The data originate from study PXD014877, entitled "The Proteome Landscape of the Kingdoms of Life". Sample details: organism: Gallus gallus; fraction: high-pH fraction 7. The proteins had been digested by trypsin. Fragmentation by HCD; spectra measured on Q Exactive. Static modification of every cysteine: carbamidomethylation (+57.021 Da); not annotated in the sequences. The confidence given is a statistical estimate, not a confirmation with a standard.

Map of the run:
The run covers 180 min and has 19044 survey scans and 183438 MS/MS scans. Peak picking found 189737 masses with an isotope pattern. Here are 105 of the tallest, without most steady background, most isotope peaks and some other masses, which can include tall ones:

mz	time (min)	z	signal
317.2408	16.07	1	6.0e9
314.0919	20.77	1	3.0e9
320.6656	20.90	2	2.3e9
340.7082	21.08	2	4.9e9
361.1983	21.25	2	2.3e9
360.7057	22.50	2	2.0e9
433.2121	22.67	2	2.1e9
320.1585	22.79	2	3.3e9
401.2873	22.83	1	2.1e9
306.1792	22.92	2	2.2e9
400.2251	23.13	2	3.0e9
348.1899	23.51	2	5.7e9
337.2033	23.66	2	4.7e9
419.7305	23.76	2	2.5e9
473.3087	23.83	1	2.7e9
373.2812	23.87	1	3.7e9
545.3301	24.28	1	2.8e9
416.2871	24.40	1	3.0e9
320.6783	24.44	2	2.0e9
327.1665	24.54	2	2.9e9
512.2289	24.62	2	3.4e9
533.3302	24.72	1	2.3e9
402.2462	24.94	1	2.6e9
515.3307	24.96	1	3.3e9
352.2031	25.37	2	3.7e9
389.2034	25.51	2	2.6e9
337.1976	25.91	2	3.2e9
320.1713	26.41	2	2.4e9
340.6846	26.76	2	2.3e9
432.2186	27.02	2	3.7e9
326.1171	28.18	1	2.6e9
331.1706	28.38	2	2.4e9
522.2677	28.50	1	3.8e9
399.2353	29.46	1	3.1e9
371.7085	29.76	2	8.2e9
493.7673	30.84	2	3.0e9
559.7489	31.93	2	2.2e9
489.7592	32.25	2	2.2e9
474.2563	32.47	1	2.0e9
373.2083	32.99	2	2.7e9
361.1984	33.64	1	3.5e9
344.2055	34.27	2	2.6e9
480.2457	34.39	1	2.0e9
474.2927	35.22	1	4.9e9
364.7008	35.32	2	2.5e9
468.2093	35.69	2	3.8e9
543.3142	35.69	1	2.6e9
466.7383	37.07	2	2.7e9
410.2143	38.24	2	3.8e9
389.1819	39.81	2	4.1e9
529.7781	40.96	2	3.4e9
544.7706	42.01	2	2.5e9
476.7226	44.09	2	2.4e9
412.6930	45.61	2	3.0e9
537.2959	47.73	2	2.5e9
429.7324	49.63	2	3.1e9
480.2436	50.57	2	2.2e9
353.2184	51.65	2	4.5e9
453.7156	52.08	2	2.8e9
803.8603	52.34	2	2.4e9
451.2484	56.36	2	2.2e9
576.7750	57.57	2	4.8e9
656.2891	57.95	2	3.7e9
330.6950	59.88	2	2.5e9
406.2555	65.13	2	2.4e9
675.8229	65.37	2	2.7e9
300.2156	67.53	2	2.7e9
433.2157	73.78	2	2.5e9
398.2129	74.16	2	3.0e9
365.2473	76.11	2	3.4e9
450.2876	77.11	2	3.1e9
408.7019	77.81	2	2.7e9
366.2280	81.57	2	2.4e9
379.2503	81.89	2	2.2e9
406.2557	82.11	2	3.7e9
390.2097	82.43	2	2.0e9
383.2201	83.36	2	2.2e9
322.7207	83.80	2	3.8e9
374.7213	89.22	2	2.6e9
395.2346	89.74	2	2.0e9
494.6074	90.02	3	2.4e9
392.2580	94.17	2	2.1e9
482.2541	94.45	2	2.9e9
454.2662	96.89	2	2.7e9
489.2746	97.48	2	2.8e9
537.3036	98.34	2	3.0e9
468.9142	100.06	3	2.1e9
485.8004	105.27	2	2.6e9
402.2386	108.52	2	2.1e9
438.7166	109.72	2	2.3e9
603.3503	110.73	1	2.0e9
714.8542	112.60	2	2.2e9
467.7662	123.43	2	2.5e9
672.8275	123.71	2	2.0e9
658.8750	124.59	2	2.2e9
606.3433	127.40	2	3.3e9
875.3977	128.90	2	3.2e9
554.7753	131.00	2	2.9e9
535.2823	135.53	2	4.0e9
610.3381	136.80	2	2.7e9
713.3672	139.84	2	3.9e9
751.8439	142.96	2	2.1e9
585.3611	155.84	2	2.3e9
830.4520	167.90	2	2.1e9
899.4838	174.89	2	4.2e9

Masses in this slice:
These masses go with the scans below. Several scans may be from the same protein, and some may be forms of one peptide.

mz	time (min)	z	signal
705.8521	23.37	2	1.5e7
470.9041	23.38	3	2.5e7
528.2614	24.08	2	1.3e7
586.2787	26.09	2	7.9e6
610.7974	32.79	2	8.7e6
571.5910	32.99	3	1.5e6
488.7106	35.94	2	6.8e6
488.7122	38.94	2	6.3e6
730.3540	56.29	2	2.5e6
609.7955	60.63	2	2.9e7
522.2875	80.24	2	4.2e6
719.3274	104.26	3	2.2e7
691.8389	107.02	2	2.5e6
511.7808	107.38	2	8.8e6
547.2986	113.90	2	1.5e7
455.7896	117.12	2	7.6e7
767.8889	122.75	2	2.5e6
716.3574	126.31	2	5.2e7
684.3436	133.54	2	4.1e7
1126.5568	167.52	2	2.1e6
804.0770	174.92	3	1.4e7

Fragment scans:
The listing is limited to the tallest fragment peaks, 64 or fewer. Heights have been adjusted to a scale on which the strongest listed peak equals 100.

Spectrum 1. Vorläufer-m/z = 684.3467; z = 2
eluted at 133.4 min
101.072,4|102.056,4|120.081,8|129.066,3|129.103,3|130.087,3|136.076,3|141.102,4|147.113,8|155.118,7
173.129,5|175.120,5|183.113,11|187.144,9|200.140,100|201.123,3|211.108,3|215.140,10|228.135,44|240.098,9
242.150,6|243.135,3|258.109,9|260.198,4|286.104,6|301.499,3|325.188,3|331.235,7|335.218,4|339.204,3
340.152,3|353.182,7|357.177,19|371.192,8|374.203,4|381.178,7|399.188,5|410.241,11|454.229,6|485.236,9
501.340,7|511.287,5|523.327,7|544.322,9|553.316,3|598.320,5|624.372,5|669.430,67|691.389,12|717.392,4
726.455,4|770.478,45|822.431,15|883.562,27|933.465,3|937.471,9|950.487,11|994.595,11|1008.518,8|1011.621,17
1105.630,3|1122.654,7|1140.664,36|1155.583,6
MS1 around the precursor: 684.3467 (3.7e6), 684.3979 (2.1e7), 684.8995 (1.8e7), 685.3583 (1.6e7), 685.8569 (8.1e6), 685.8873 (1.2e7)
Labelled peaks:
Imm-Q: 101.072
a1: 102.056
Imm-F: 120.081
y1: 175.120
b3-18: 286.104
b4-18: 399.188
y5: 544.322
y6: 691.389
y7: 822.431
y8-17: 933.465
y8: 950.487
Candidate sequences:
1) ESSLQMFGQLAR isolated at M+1 - 0.80

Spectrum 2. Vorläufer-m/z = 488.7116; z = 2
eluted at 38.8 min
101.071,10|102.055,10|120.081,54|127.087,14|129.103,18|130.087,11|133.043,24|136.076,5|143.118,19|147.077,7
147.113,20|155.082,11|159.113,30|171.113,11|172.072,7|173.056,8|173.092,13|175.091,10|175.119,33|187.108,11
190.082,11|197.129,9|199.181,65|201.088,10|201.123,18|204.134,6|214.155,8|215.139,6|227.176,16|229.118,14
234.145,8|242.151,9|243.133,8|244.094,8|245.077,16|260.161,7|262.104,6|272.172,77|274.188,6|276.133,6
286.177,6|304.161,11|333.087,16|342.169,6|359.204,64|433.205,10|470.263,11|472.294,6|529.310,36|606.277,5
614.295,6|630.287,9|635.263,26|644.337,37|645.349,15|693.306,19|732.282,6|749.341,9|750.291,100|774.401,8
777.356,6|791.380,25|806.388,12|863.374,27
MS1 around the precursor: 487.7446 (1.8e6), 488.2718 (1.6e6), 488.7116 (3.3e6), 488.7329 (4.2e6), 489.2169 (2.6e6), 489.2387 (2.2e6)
Labelled peaks:
Imm-C(cam): 133.043
b2: 173.056
y1: 175.119
b3: 333.087
y3: 359.204
y4: 472.294
y5: 529.310
y6: 644.337
Candidate sequences:
1) DGCN(deam)GIPSR - 0.99

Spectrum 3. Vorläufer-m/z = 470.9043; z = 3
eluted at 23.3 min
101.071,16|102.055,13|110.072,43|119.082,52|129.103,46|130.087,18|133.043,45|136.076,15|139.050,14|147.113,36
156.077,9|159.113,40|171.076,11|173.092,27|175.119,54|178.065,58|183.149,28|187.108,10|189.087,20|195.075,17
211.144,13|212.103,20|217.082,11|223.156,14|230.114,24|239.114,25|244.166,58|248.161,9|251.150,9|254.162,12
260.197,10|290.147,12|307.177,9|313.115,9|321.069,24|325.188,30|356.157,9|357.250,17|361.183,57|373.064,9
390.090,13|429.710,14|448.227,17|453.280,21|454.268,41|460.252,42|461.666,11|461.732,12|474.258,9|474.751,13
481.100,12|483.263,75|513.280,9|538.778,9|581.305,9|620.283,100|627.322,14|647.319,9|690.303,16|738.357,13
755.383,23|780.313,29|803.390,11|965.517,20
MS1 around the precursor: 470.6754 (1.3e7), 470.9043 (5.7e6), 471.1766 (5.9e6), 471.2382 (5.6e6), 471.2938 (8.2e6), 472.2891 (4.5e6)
Labelled peaks:
Imm-Q: 101.071
Imm-E: 102.055
Imm-H: 110.072
y1-18: 129.103
y1-17: 130.087
y1: 147.113
b2-18: 212.103
b2: 230.114
y2: 248.161
y8-18^2: 474.258
y8-17^2: 474.751
y8^2: 483.263
y4: 513.280
y9-18^2: 538.778
y5: 627.322
y6-17: 738.357
y6: 755.383
y8: 965.517
Candidate sequences:
1) TQSEPIQNHQTK - 0.99
Probable co-eluting peptide: CCCVADR [z=2] - y1 175.119, y2 290.147, b2 321.069, y3 361.183, y4 460.252, b3 481.100, y5 620.283, y6 780.313

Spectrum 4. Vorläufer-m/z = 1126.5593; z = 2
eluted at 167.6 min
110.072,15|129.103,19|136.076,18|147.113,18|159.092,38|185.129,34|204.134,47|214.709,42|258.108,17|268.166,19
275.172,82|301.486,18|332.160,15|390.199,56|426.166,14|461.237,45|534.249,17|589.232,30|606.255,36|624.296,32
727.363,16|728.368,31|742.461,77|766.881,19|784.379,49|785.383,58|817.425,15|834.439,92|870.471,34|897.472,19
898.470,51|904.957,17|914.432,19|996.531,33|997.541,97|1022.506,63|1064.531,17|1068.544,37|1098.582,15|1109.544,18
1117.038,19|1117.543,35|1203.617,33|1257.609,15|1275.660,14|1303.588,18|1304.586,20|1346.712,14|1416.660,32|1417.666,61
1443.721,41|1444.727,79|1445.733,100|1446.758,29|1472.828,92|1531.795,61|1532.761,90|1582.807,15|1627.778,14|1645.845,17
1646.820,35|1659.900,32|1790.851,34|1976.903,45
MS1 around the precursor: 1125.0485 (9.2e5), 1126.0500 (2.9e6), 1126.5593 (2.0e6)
Labelled peaks:
Imm-Y: 136.076
b2: 185.129
y6: 742.461
precursor-17^2: 1117.543
y10: 1203.617
y14: 1646.820
Candidate sequences:
1) ALADYASENLEAM(ox)NPPLFLR isolated at M+1 - 0.80

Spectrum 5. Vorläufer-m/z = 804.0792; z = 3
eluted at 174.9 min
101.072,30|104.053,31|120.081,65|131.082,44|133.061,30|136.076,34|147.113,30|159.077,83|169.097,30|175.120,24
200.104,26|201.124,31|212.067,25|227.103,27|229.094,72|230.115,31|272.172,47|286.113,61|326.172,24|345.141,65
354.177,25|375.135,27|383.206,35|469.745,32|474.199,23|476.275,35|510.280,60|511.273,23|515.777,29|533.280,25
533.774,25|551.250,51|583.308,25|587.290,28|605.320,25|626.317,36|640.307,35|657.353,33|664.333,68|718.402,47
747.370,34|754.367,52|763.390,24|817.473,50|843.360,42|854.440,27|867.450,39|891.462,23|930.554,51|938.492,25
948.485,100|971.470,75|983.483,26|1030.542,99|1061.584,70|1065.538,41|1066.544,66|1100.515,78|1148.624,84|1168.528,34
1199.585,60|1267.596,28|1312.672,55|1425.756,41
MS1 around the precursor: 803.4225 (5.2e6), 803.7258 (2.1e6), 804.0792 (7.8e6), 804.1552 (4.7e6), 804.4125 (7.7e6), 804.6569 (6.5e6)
Labelled peaks:
Imm-Q: 101.072
Imm-F: 120.081
y1: 175.120
b2-17: 212.067
b2: 229.094
b3: 286.113
internal-CDV: 375.135
y4: 510.280
y5: 657.353
y8: 971.470
y9: 1100.515
y10: 1199.585
y11: 1312.672
y12: 1425.756
Candidate sequences:
1) NNGLLCDVVILVEGQEFPTHR - 0.99

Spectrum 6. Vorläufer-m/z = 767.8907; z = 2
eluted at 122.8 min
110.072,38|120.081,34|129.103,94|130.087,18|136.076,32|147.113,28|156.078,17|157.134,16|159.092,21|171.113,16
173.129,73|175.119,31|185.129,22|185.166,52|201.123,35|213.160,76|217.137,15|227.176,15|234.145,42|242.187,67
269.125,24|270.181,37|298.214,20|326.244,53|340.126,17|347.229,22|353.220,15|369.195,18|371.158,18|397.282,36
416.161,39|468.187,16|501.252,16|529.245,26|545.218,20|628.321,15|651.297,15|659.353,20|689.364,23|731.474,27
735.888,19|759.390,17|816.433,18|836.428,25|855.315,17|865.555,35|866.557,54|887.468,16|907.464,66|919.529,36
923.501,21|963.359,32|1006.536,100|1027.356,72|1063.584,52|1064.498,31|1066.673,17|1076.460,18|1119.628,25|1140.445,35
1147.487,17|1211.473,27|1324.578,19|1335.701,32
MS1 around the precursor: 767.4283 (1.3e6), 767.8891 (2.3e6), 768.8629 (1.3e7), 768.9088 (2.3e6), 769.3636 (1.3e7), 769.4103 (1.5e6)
Labelled peaks:
Imm-F: 120.081
y1: 175.119
b3: 269.125
b4: 416.161
a5: 501.252
b5: 529.245
b6: 628.321
y6: 689.364
precursor-64^2: 735.888
y7: 836.428
y8: 907.464
y9: 1006.536
y10: 1119.628
Candidate sequences:
1) PGNM(ox)IVAFSNLAER - 0.99

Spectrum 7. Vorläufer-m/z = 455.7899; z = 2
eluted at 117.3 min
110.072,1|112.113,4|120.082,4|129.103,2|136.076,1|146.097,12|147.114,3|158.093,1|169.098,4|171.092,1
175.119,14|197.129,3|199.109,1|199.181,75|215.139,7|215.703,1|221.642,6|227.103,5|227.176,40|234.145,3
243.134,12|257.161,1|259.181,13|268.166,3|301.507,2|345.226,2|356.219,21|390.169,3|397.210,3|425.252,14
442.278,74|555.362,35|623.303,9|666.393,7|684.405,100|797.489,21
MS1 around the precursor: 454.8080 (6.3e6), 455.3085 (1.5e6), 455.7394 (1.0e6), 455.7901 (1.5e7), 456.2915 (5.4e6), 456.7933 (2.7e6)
Labelled peaks:
y1-17: 158.093
internal-PA: 169.098
y1: 175.119
a2: 199.181
internal-LE-28: 215.139
y4^2: 221.642
b2: 227.176
internal-LE: 243.134
y2-17: 257.161
internal-PAV: 268.166
y3: 345.226
b3: 356.219
y4-17: 425.252
y4: 442.278
y5: 555.362
y6-18: 666.393
y6: 684.405
y7: 797.489
Candidate sequences:
1) LLEIPAVR - 0.95

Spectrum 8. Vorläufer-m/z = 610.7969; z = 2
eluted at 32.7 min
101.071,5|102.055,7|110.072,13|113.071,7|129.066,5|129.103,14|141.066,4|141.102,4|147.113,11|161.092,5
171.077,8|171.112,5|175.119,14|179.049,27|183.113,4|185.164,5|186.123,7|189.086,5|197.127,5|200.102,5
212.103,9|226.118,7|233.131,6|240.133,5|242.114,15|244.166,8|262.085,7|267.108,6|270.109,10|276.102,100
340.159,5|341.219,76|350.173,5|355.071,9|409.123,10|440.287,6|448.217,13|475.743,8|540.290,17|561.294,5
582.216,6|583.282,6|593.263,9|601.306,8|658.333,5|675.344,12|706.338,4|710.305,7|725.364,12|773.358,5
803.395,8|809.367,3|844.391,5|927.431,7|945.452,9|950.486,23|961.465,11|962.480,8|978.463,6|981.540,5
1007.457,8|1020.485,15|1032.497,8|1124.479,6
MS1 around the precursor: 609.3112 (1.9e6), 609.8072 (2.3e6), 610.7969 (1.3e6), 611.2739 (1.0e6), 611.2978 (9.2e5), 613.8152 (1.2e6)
Labelled peaks:
Imm-Q: 101.071
a2: 161.092
b2-18: 171.077
y1: 175.119
b2: 189.086
b3-18: 242.114
y4: 448.217
y5: 561.294
y6: 675.344
y7: 803.395
y9: 961.465
y10: 1032.497
Candidate sequences:
1) TSAGTQNLSADR - 0.99

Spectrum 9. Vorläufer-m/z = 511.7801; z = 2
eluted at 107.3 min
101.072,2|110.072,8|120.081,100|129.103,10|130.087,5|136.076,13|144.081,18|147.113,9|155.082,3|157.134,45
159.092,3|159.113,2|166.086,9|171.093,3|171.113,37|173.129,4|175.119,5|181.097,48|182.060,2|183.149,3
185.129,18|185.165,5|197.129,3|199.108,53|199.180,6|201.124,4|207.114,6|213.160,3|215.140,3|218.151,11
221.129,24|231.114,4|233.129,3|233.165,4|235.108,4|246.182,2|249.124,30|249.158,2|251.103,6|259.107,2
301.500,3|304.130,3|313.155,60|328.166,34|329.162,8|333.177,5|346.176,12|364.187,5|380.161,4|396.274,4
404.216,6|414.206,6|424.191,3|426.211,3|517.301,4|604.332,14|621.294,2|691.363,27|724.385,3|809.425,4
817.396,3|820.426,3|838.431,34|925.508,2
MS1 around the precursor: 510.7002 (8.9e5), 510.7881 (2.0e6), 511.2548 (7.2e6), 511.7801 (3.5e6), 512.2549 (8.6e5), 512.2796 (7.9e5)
Labelled peaks:
Imm-F: 120.081
y1-18: 129.103
y1-17: 130.087
y1: 147.113
a2: 157.134
b2: 185.129
y2-17: 201.124
y2: 218.151
y3: 333.177
y4: 404.216
y5: 517.301
y6: 604.332
y7: 691.363
y8-18: 820.426
y8: 838.431
Candidate sequences:
1) ALFSSLADAK - 0.99

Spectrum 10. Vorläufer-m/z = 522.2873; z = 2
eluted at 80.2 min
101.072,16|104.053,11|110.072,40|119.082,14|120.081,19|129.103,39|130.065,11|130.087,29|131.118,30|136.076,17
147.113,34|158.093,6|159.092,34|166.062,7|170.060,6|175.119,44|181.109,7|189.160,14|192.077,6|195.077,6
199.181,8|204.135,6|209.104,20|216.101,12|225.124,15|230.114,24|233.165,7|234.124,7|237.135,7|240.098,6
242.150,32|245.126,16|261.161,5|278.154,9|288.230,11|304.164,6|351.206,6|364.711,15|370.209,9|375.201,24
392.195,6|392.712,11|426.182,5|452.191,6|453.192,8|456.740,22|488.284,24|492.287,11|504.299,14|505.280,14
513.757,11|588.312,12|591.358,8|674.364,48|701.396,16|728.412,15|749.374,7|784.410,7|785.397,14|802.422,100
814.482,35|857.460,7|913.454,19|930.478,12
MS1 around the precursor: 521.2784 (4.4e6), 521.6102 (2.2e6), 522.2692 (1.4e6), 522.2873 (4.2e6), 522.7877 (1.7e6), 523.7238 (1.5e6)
Labelled peaks:
Imm-Q: 101.072
y1-17: 158.093
Imm-W: 159.092
y1: 175.119
b2-17: 225.124
b2: 242.150
y2: 304.164
b3: 370.209
y3: 375.201
y6-18^2: 392.712
y7-18^2: 456.740
y4: 488.284
y5: 674.364
y6-18: 784.410
y6-17: 785.397
y6: 802.422
y7-17: 913.454
y7: 930.478
Candidate sequences:
1) IQQWLAER - 0.99

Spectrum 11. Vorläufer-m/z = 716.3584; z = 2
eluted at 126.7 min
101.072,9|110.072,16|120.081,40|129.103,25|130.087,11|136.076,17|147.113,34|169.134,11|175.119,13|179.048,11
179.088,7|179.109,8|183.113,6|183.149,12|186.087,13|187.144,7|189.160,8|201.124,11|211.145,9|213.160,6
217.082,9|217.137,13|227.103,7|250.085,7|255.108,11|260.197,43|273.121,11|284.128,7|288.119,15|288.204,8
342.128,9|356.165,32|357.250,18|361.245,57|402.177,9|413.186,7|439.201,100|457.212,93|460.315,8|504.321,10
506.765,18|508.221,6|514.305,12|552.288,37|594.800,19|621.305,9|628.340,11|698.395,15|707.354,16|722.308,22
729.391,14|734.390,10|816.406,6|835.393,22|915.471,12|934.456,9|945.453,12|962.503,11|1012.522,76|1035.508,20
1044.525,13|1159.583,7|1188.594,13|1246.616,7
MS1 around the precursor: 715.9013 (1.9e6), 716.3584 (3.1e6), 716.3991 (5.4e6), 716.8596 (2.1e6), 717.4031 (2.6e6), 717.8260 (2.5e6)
Labelled peaks:
a1: 101.072
Imm-F: 120.081
y1: 175.119
b2: 186.087
b3-18: 255.108
b3: 273.121
y2: 288.204
b4-18: 402.177
y8^2: 506.765
y4: 514.305
y5: 628.340
precursor-18^2: 707.354
y6: 729.391
y7: 915.471
y8: 1012.522
y9: 1159.583
y10: 1246.616
Candidate sequences:
1) QGSFPWTNPELR - 0.90

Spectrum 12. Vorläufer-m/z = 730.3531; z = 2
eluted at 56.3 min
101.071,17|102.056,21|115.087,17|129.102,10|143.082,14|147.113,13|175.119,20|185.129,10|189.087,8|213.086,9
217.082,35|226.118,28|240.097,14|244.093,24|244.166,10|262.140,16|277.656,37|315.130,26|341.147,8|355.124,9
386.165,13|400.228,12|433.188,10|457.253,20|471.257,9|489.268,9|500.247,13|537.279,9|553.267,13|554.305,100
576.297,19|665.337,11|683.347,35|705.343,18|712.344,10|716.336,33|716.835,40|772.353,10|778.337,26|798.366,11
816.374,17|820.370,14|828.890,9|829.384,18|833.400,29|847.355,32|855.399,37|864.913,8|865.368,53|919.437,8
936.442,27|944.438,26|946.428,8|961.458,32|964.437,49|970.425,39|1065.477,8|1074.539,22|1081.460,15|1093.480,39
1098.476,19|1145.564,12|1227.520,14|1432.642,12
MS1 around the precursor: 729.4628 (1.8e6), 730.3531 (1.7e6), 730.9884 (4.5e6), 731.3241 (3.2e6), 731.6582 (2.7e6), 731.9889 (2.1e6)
Labelled peaks:
Imm-Q: 101.071
Imm-E: 102.056
a2: 115.087
y1-18: 129.102
b2: 143.082
y1: 147.113
internal-AGD: 244.093
y2: 262.140
b4: 315.130
b5: 386.165
y5-18: 471.257
y5: 489.268
y6: 576.297
y7: 705.343
y8-17: 816.374
y8: 833.400
y9-17: 944.438
y9: 961.458
y10: 1074.539
y11: 1145.564
Candidate sequences:
1) AAGDALQQESGAVDK - 0.99

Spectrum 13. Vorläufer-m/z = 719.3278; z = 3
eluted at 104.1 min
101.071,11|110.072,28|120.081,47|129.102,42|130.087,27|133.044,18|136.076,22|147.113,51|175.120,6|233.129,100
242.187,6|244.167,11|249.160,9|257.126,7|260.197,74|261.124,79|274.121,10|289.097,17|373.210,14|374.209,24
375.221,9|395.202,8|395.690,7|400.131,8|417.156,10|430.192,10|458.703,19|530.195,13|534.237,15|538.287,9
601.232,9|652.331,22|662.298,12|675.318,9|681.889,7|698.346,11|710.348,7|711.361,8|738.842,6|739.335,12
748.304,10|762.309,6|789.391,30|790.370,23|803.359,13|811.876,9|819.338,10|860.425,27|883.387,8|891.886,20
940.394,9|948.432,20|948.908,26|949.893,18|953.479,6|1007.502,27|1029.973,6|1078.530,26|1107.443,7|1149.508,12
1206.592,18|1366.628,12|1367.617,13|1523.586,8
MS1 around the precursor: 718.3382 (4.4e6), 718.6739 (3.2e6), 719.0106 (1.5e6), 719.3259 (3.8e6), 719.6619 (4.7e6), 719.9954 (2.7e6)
Labelled peaks:
Imm-Q: 101.071
Imm-H: 110.072
Imm-F: 120.081
y1-18: 129.102
y1-17: 130.087
Imm-C(cam): 133.044
Imm-Y: 136.076
y1: 147.113
a2: 233.129
y2-18: 242.187
internal-QQ: 257.126
y2: 260.197
b2: 261.124
internal-LC: 274.121
internal-CQ: 289.097
b3: 374.209
y3: 375.221
y6^2: 395.202
internal-CQQ: 417.156
b4: 534.237
y4: 538.287
y5: 652.331
b5: 662.298
y13-18^2: 738.842
y13-17^2: 739.335
y6: 789.391
b6: 790.370
y14-17^2: 803.359
y14^2: 811.876
y7: 860.425
y15-17^2: 883.387
y15^2: 891.886
b16-17^2: 940.394
y16^2: 948.432
b16^2: 948.908
y8: 1007.502
y17^2: 1029.973
y9: 1078.530
y11: 1206.592
y12: 1366.628
Candidate sequences:
1) PYLCQQCGAAFAHNYDLK - 0.99

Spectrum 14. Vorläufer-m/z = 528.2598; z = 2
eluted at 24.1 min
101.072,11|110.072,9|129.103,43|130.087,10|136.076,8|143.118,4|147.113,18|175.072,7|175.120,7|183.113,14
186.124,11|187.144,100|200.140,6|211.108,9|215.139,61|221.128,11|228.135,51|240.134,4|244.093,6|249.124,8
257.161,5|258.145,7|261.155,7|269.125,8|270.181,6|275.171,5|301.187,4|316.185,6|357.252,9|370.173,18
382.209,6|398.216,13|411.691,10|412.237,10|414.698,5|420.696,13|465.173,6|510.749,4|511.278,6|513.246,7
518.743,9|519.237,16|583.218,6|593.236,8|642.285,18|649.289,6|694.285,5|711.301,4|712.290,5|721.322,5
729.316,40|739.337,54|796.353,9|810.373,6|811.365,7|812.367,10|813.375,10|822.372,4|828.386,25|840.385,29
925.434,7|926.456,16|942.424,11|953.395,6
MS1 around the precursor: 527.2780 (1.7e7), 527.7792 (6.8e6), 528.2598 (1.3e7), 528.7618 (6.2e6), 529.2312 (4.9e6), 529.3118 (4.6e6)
Labelled peaks:
Imm-H: 110.072
y1-18: 129.103
y1-17: 130.087
y1: 147.113
a2: 200.140
b2-17: 211.108
b2: 228.135
y2: 261.155
y3: 398.216
y7^2: 414.698
y4: 513.246
y5: 642.285
y6-18: 711.301
y6-17: 712.290
y6: 729.316
y7-18: 810.373
y7-17: 811.365
y7: 828.386
y8: 942.424
Candidate sequences:
1) LNVSEDHNK - 0.99

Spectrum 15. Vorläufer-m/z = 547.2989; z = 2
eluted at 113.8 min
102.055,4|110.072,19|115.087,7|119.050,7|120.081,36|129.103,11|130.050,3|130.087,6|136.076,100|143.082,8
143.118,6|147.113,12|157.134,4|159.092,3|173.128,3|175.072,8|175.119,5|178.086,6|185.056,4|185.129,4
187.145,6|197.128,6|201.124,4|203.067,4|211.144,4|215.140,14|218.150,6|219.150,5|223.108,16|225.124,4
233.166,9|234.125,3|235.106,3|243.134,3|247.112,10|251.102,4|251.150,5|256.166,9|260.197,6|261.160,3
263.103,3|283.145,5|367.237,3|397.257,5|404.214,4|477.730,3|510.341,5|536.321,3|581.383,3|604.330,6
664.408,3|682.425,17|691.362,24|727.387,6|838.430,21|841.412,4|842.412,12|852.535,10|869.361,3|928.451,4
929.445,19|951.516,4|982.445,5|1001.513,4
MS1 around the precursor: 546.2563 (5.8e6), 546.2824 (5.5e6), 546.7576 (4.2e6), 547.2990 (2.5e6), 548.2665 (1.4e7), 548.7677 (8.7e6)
Against scan 9, this peptide measures about 71.04 Da heavier. Recurring here: scan 9's y1, y2, y4, y6, y7 and y8. Shifted by that mass: that scan's b2 to 256.166 (b3 here).
Labelled peaks:
a2: 115.087
Imm-F: 120.081
y1-18: 129.103
y1-17: 130.087
b2: 143.082
y1: 147.113
y2-17: 201.124
y2: 218.150
b3: 256.166
y4: 404.214
y6: 604.330
y7: 691.362
y8: 838.430
y9: 951.516
Candidate sequences:
1) AALFSSLADAK - 0.99

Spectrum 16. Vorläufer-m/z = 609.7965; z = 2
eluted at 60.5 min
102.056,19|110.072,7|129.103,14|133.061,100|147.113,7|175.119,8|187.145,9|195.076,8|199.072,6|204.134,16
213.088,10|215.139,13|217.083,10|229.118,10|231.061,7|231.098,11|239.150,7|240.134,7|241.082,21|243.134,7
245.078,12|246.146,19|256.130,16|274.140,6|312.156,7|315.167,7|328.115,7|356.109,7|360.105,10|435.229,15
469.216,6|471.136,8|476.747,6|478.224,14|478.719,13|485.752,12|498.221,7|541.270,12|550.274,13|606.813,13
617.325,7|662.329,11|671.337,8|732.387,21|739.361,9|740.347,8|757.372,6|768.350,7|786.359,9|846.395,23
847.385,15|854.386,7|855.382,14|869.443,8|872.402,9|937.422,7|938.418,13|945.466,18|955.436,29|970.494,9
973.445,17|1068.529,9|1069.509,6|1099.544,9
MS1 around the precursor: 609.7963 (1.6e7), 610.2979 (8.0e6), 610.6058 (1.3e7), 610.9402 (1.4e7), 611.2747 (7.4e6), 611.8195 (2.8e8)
Labelled peaks:
Imm-E: 102.056
y1: 133.061
y2-17: 229.118
b2-18: 239.150
b2-17: 240.134
y2: 246.146
b8-18^2: 478.224
b8-17^2: 478.719
b4-17: 498.221
b6-18: 739.361
b6-17: 740.347
b6: 757.372
b7-18: 854.386
b7-17: 855.382
b7: 872.402
b8-18: 955.436
b8: 973.445
b9-18: 1068.529
b9-17: 1069.509
Candidate sequences:
1) QKEELEDTLN - 0.90

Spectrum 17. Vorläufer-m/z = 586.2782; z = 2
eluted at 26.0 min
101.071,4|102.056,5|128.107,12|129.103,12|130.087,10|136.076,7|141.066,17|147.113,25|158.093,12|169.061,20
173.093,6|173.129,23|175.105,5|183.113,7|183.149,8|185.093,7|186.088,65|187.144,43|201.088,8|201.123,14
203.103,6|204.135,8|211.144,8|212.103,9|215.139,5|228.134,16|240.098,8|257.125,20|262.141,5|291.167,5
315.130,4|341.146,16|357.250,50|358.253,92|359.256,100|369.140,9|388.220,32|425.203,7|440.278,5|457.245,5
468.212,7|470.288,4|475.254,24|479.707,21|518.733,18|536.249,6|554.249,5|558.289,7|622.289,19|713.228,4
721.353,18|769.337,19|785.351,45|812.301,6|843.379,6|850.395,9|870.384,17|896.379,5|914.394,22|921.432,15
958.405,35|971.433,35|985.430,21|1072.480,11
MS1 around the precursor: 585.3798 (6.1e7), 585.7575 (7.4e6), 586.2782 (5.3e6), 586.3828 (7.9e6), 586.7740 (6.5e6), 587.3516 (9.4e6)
Labelled peaks:
Imm-Q: 101.071
Imm-E: 102.056
y1-18: 129.103
y1-17: 130.087
Imm-Y: 136.076
y1: 147.113
a2: 173.129
b2-18: 183.113
b2: 201.123
y2: 262.141
y3: 425.203
y4: 554.249
y6: 769.337
y7: 870.384
y8: 971.433
y9: 1072.480
Candidate sequences:
1) VTTTSQEYDK - 0.99
Probable co-eluting peptide: ANAEYM(ox)SPSGK [z=2] - b2 186.088, y2 204.135, b3 257.125, y3 291.167, y4 388.220, y5 475.254, y6 622.289, y7 785.351, y8 914.394, y9 985.430

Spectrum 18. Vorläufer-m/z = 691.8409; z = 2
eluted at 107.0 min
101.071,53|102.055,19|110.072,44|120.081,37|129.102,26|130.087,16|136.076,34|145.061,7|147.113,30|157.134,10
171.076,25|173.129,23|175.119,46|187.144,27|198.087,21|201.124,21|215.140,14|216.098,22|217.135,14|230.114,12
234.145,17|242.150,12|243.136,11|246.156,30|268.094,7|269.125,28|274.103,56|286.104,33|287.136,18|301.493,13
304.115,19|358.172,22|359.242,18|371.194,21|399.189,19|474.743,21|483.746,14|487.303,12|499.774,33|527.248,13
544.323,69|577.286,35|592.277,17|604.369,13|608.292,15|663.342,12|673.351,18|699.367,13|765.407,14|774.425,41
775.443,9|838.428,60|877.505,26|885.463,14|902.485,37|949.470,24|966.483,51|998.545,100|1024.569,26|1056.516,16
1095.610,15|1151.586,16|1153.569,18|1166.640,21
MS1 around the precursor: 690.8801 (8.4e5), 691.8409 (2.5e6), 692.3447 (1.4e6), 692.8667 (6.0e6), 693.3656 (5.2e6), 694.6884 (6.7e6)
Labelled peaks:
Imm-Q: 101.071
a1: 102.055
Imm-F: 120.081
y1: 175.119
y2: 246.156
b3-18: 286.104
b3: 304.115
y3: 359.242
b4-18: 399.189
y8^2: 483.746
y4: 487.303
b5-18: 527.248
y5: 544.323
y7-64: 774.425
y7: 838.428
y8-64: 902.485
y8: 966.483
Candidate sequences:
1) ESSLQM(ox)FGQLAR - 0.98

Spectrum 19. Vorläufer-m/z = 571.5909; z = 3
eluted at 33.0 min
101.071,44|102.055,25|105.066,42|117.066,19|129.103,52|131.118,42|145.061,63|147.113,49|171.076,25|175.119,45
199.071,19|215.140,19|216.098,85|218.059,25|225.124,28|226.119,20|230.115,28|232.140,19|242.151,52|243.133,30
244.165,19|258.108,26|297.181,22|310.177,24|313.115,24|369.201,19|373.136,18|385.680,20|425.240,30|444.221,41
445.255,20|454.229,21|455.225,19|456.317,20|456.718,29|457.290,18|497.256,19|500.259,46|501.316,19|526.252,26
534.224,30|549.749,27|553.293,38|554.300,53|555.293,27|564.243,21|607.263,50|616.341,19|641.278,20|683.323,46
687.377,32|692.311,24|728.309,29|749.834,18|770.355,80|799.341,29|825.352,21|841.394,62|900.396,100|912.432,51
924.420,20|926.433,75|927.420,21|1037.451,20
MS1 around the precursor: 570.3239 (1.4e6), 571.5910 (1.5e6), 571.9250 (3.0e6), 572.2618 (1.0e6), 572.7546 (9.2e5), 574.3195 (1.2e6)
Labelled peaks:
Imm-Q: 101.071
Imm-E: 102.055
a2: 117.066
b2: 145.061
y1: 175.119
b3: 216.098
internal-AAS: 230.115
y2: 232.140
internal-GEA: 258.108
b4-17: 313.115
y3: 369.201
internal-DGEA: 373.136
y7^2: 385.680
y9^2: 456.718
y4: 497.256
y11^2: 549.749
y12^2: 607.263
y6: 683.323
y14^2: 692.311
y7: 770.355
y8: 841.394
y9: 912.432
Candidate sequences:
1) SGANGLDGEAASGEQHGR - 0.99

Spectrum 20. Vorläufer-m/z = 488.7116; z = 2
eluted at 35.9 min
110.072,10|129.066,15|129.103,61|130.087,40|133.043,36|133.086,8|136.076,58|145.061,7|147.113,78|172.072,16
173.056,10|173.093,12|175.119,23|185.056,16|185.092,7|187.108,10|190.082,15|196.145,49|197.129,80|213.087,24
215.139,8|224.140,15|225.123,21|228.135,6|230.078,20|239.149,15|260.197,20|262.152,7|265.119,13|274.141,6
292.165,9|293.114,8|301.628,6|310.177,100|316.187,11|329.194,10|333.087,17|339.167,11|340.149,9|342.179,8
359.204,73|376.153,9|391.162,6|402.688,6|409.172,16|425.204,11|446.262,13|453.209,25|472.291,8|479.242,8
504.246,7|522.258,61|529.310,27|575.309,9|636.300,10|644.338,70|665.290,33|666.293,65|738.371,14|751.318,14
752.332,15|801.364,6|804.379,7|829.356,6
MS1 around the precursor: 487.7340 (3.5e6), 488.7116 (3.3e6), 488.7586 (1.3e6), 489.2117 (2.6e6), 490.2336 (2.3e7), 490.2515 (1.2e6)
The same precursor as scan 2, but 3 min earlier. The peaks in common include scan 2's b2, b3, y1, y3, y4, y5 and y6.
Labelled peaks:
Imm-C(cam): 133.043
a2: 145.061
b2: 173.056
y1: 175.119
y4-17^2: 228.135
y2: 262.152
b3: 333.087
y3-17: 342.179
y3: 359.204
y7^2: 402.688
y4: 472.291
y5: 529.310
y6: 644.338
Candidate sequences:
1) DGCN(deam)GIPSR - 0.99

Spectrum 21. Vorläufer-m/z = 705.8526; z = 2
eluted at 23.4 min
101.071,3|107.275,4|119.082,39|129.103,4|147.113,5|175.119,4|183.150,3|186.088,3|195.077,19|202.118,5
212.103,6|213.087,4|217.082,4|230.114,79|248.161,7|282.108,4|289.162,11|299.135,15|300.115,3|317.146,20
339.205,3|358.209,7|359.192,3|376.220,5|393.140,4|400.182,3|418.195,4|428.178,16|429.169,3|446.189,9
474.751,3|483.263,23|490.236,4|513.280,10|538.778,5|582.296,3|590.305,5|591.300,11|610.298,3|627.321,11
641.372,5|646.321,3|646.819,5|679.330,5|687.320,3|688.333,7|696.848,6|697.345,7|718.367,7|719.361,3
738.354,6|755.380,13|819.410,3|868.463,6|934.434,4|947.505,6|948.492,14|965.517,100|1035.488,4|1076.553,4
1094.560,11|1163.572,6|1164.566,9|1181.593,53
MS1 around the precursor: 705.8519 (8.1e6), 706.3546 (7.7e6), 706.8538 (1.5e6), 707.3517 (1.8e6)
Same neutral mass as scan 3, in a different charge state and at about the same time. The peaks in common include that scan's b2, y1, y2, y4, y5, y6, y8 and y8^2.
Labelled peaks:
Imm-Q: 101.071
y1-18: 129.103
y1: 147.113
a2: 202.118
b2-18: 212.103
b2-17: 213.087
internal-SE: 217.082
b2: 230.114
y2: 248.161
b3-18: 299.135
b3: 317.146
internal-PIQ: 339.205
y3-18: 358.209
y3-17: 359.192
y3: 376.220
a4: 418.195
b4-18: 428.178
b4: 446.189
y8-17^2: 474.751
y8^2: 483.263
y4: 513.280
y9-18^2: 538.778
y10-18^2: 582.296
internal-PIQNH: 590.305
y10^2: 591.300
y5-17: 610.298
y5: 627.321
y11-18^2: 646.321
y11-17^2: 646.819
precursor-18^2: 696.848
precursor-17^2: 697.345
internal-PIQNHQ: 718.367
y6-17: 738.354
y6: 755.380
y7: 868.463
y8-18: 947.505
y8-17: 948.492
y8: 965.517
b9: 1035.488
y9-18: 1076.553
y9: 1094.560
y10-18: 1163.572
y10-17: 1164.566
y10: 1181.593
Candidate sequences:
1) TQSEPIQNHQTK - 0.99

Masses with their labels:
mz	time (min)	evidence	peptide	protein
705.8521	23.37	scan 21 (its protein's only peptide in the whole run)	TQSEPIQNHQTK	SFXN4 (rests on one peptide)
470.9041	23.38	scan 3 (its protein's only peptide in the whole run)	TQSEPIQNHQTK	SFXN4 (rests on one peptide)
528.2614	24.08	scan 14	LNVSEDHNK	SLC7A6OS
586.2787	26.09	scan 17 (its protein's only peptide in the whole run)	VTTTSQEYDK	GAK (rests on one peptide)
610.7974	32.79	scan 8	TSAGTQNLSADR	UBE4A
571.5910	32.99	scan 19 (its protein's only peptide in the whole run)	SGANGLDGEAASGEQHGR	MAML1 (rests on one peptide)
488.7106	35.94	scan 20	DGCN(deam)GIPSR	ZBTB7A
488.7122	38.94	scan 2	DGCN(deam)GIPSR	ZBTB7A
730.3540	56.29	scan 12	AAGDALQQESGAVDK	SLC7A6OS
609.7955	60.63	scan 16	QKEELEDTLN	UBE4A
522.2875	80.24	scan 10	IQQWLAER	UBE4A
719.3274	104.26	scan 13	PYLCQQCGAAFAHNYDLK	ZBTB7A
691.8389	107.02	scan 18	ESSLQM(ox)FGQLAR	UBE4A
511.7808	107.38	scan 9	ALFSSLADAK	UBE4A
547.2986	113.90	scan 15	AALFSSLADAK	UBE4A
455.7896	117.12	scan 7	LLEIPAVR	ZBTB7A
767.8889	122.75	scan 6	PGNM(ox)IVAFSNLAER	UBE4A
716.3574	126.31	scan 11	QGSFPWTNPELR	ZBTB7A
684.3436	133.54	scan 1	ESSLQMFGQLAR isolated at M+1 (uncertain)	UBE4A, if the peptide is right
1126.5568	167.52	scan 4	ALADYASENLEAM(ox)NPPLFLR isolated at M+1 (uncertain)	UBE4A, if the peptide is right
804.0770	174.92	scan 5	NNGLLCDVVILVEGQEFPTHR	ZBTB7A

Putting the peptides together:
- Scans 2, 5, 7, 11, 13 and 20: 5 peptides of Zinc finger and BTB domain-containing protein 7A (ZBTB7A, O93567). These scans cover residues 29-49, 113-120, 168-179, 414-431 and 465-473 of its 546 residues.
- Scans 6, 8, 9, 10, 15, 16 and 18: 7 peptides of Ubiquitin conjugation factor E4 A (UBE4A, A0A8V0ZZ44). These scans cover residues 16-26, 156-167, 847-858, 971-984, 1065-1072 and 1075-1084 of its 1084 residues. Scans 1 and 4 may belong here too.
- Scans 12 and 14: 2 peptides of Probable RNA polymerase II nuclear localization protein SLC7A6OS (SLC7A6OS, A0A8V0ZSX5). These scans cover residues 141-155 and 206-214 of its 335 residues.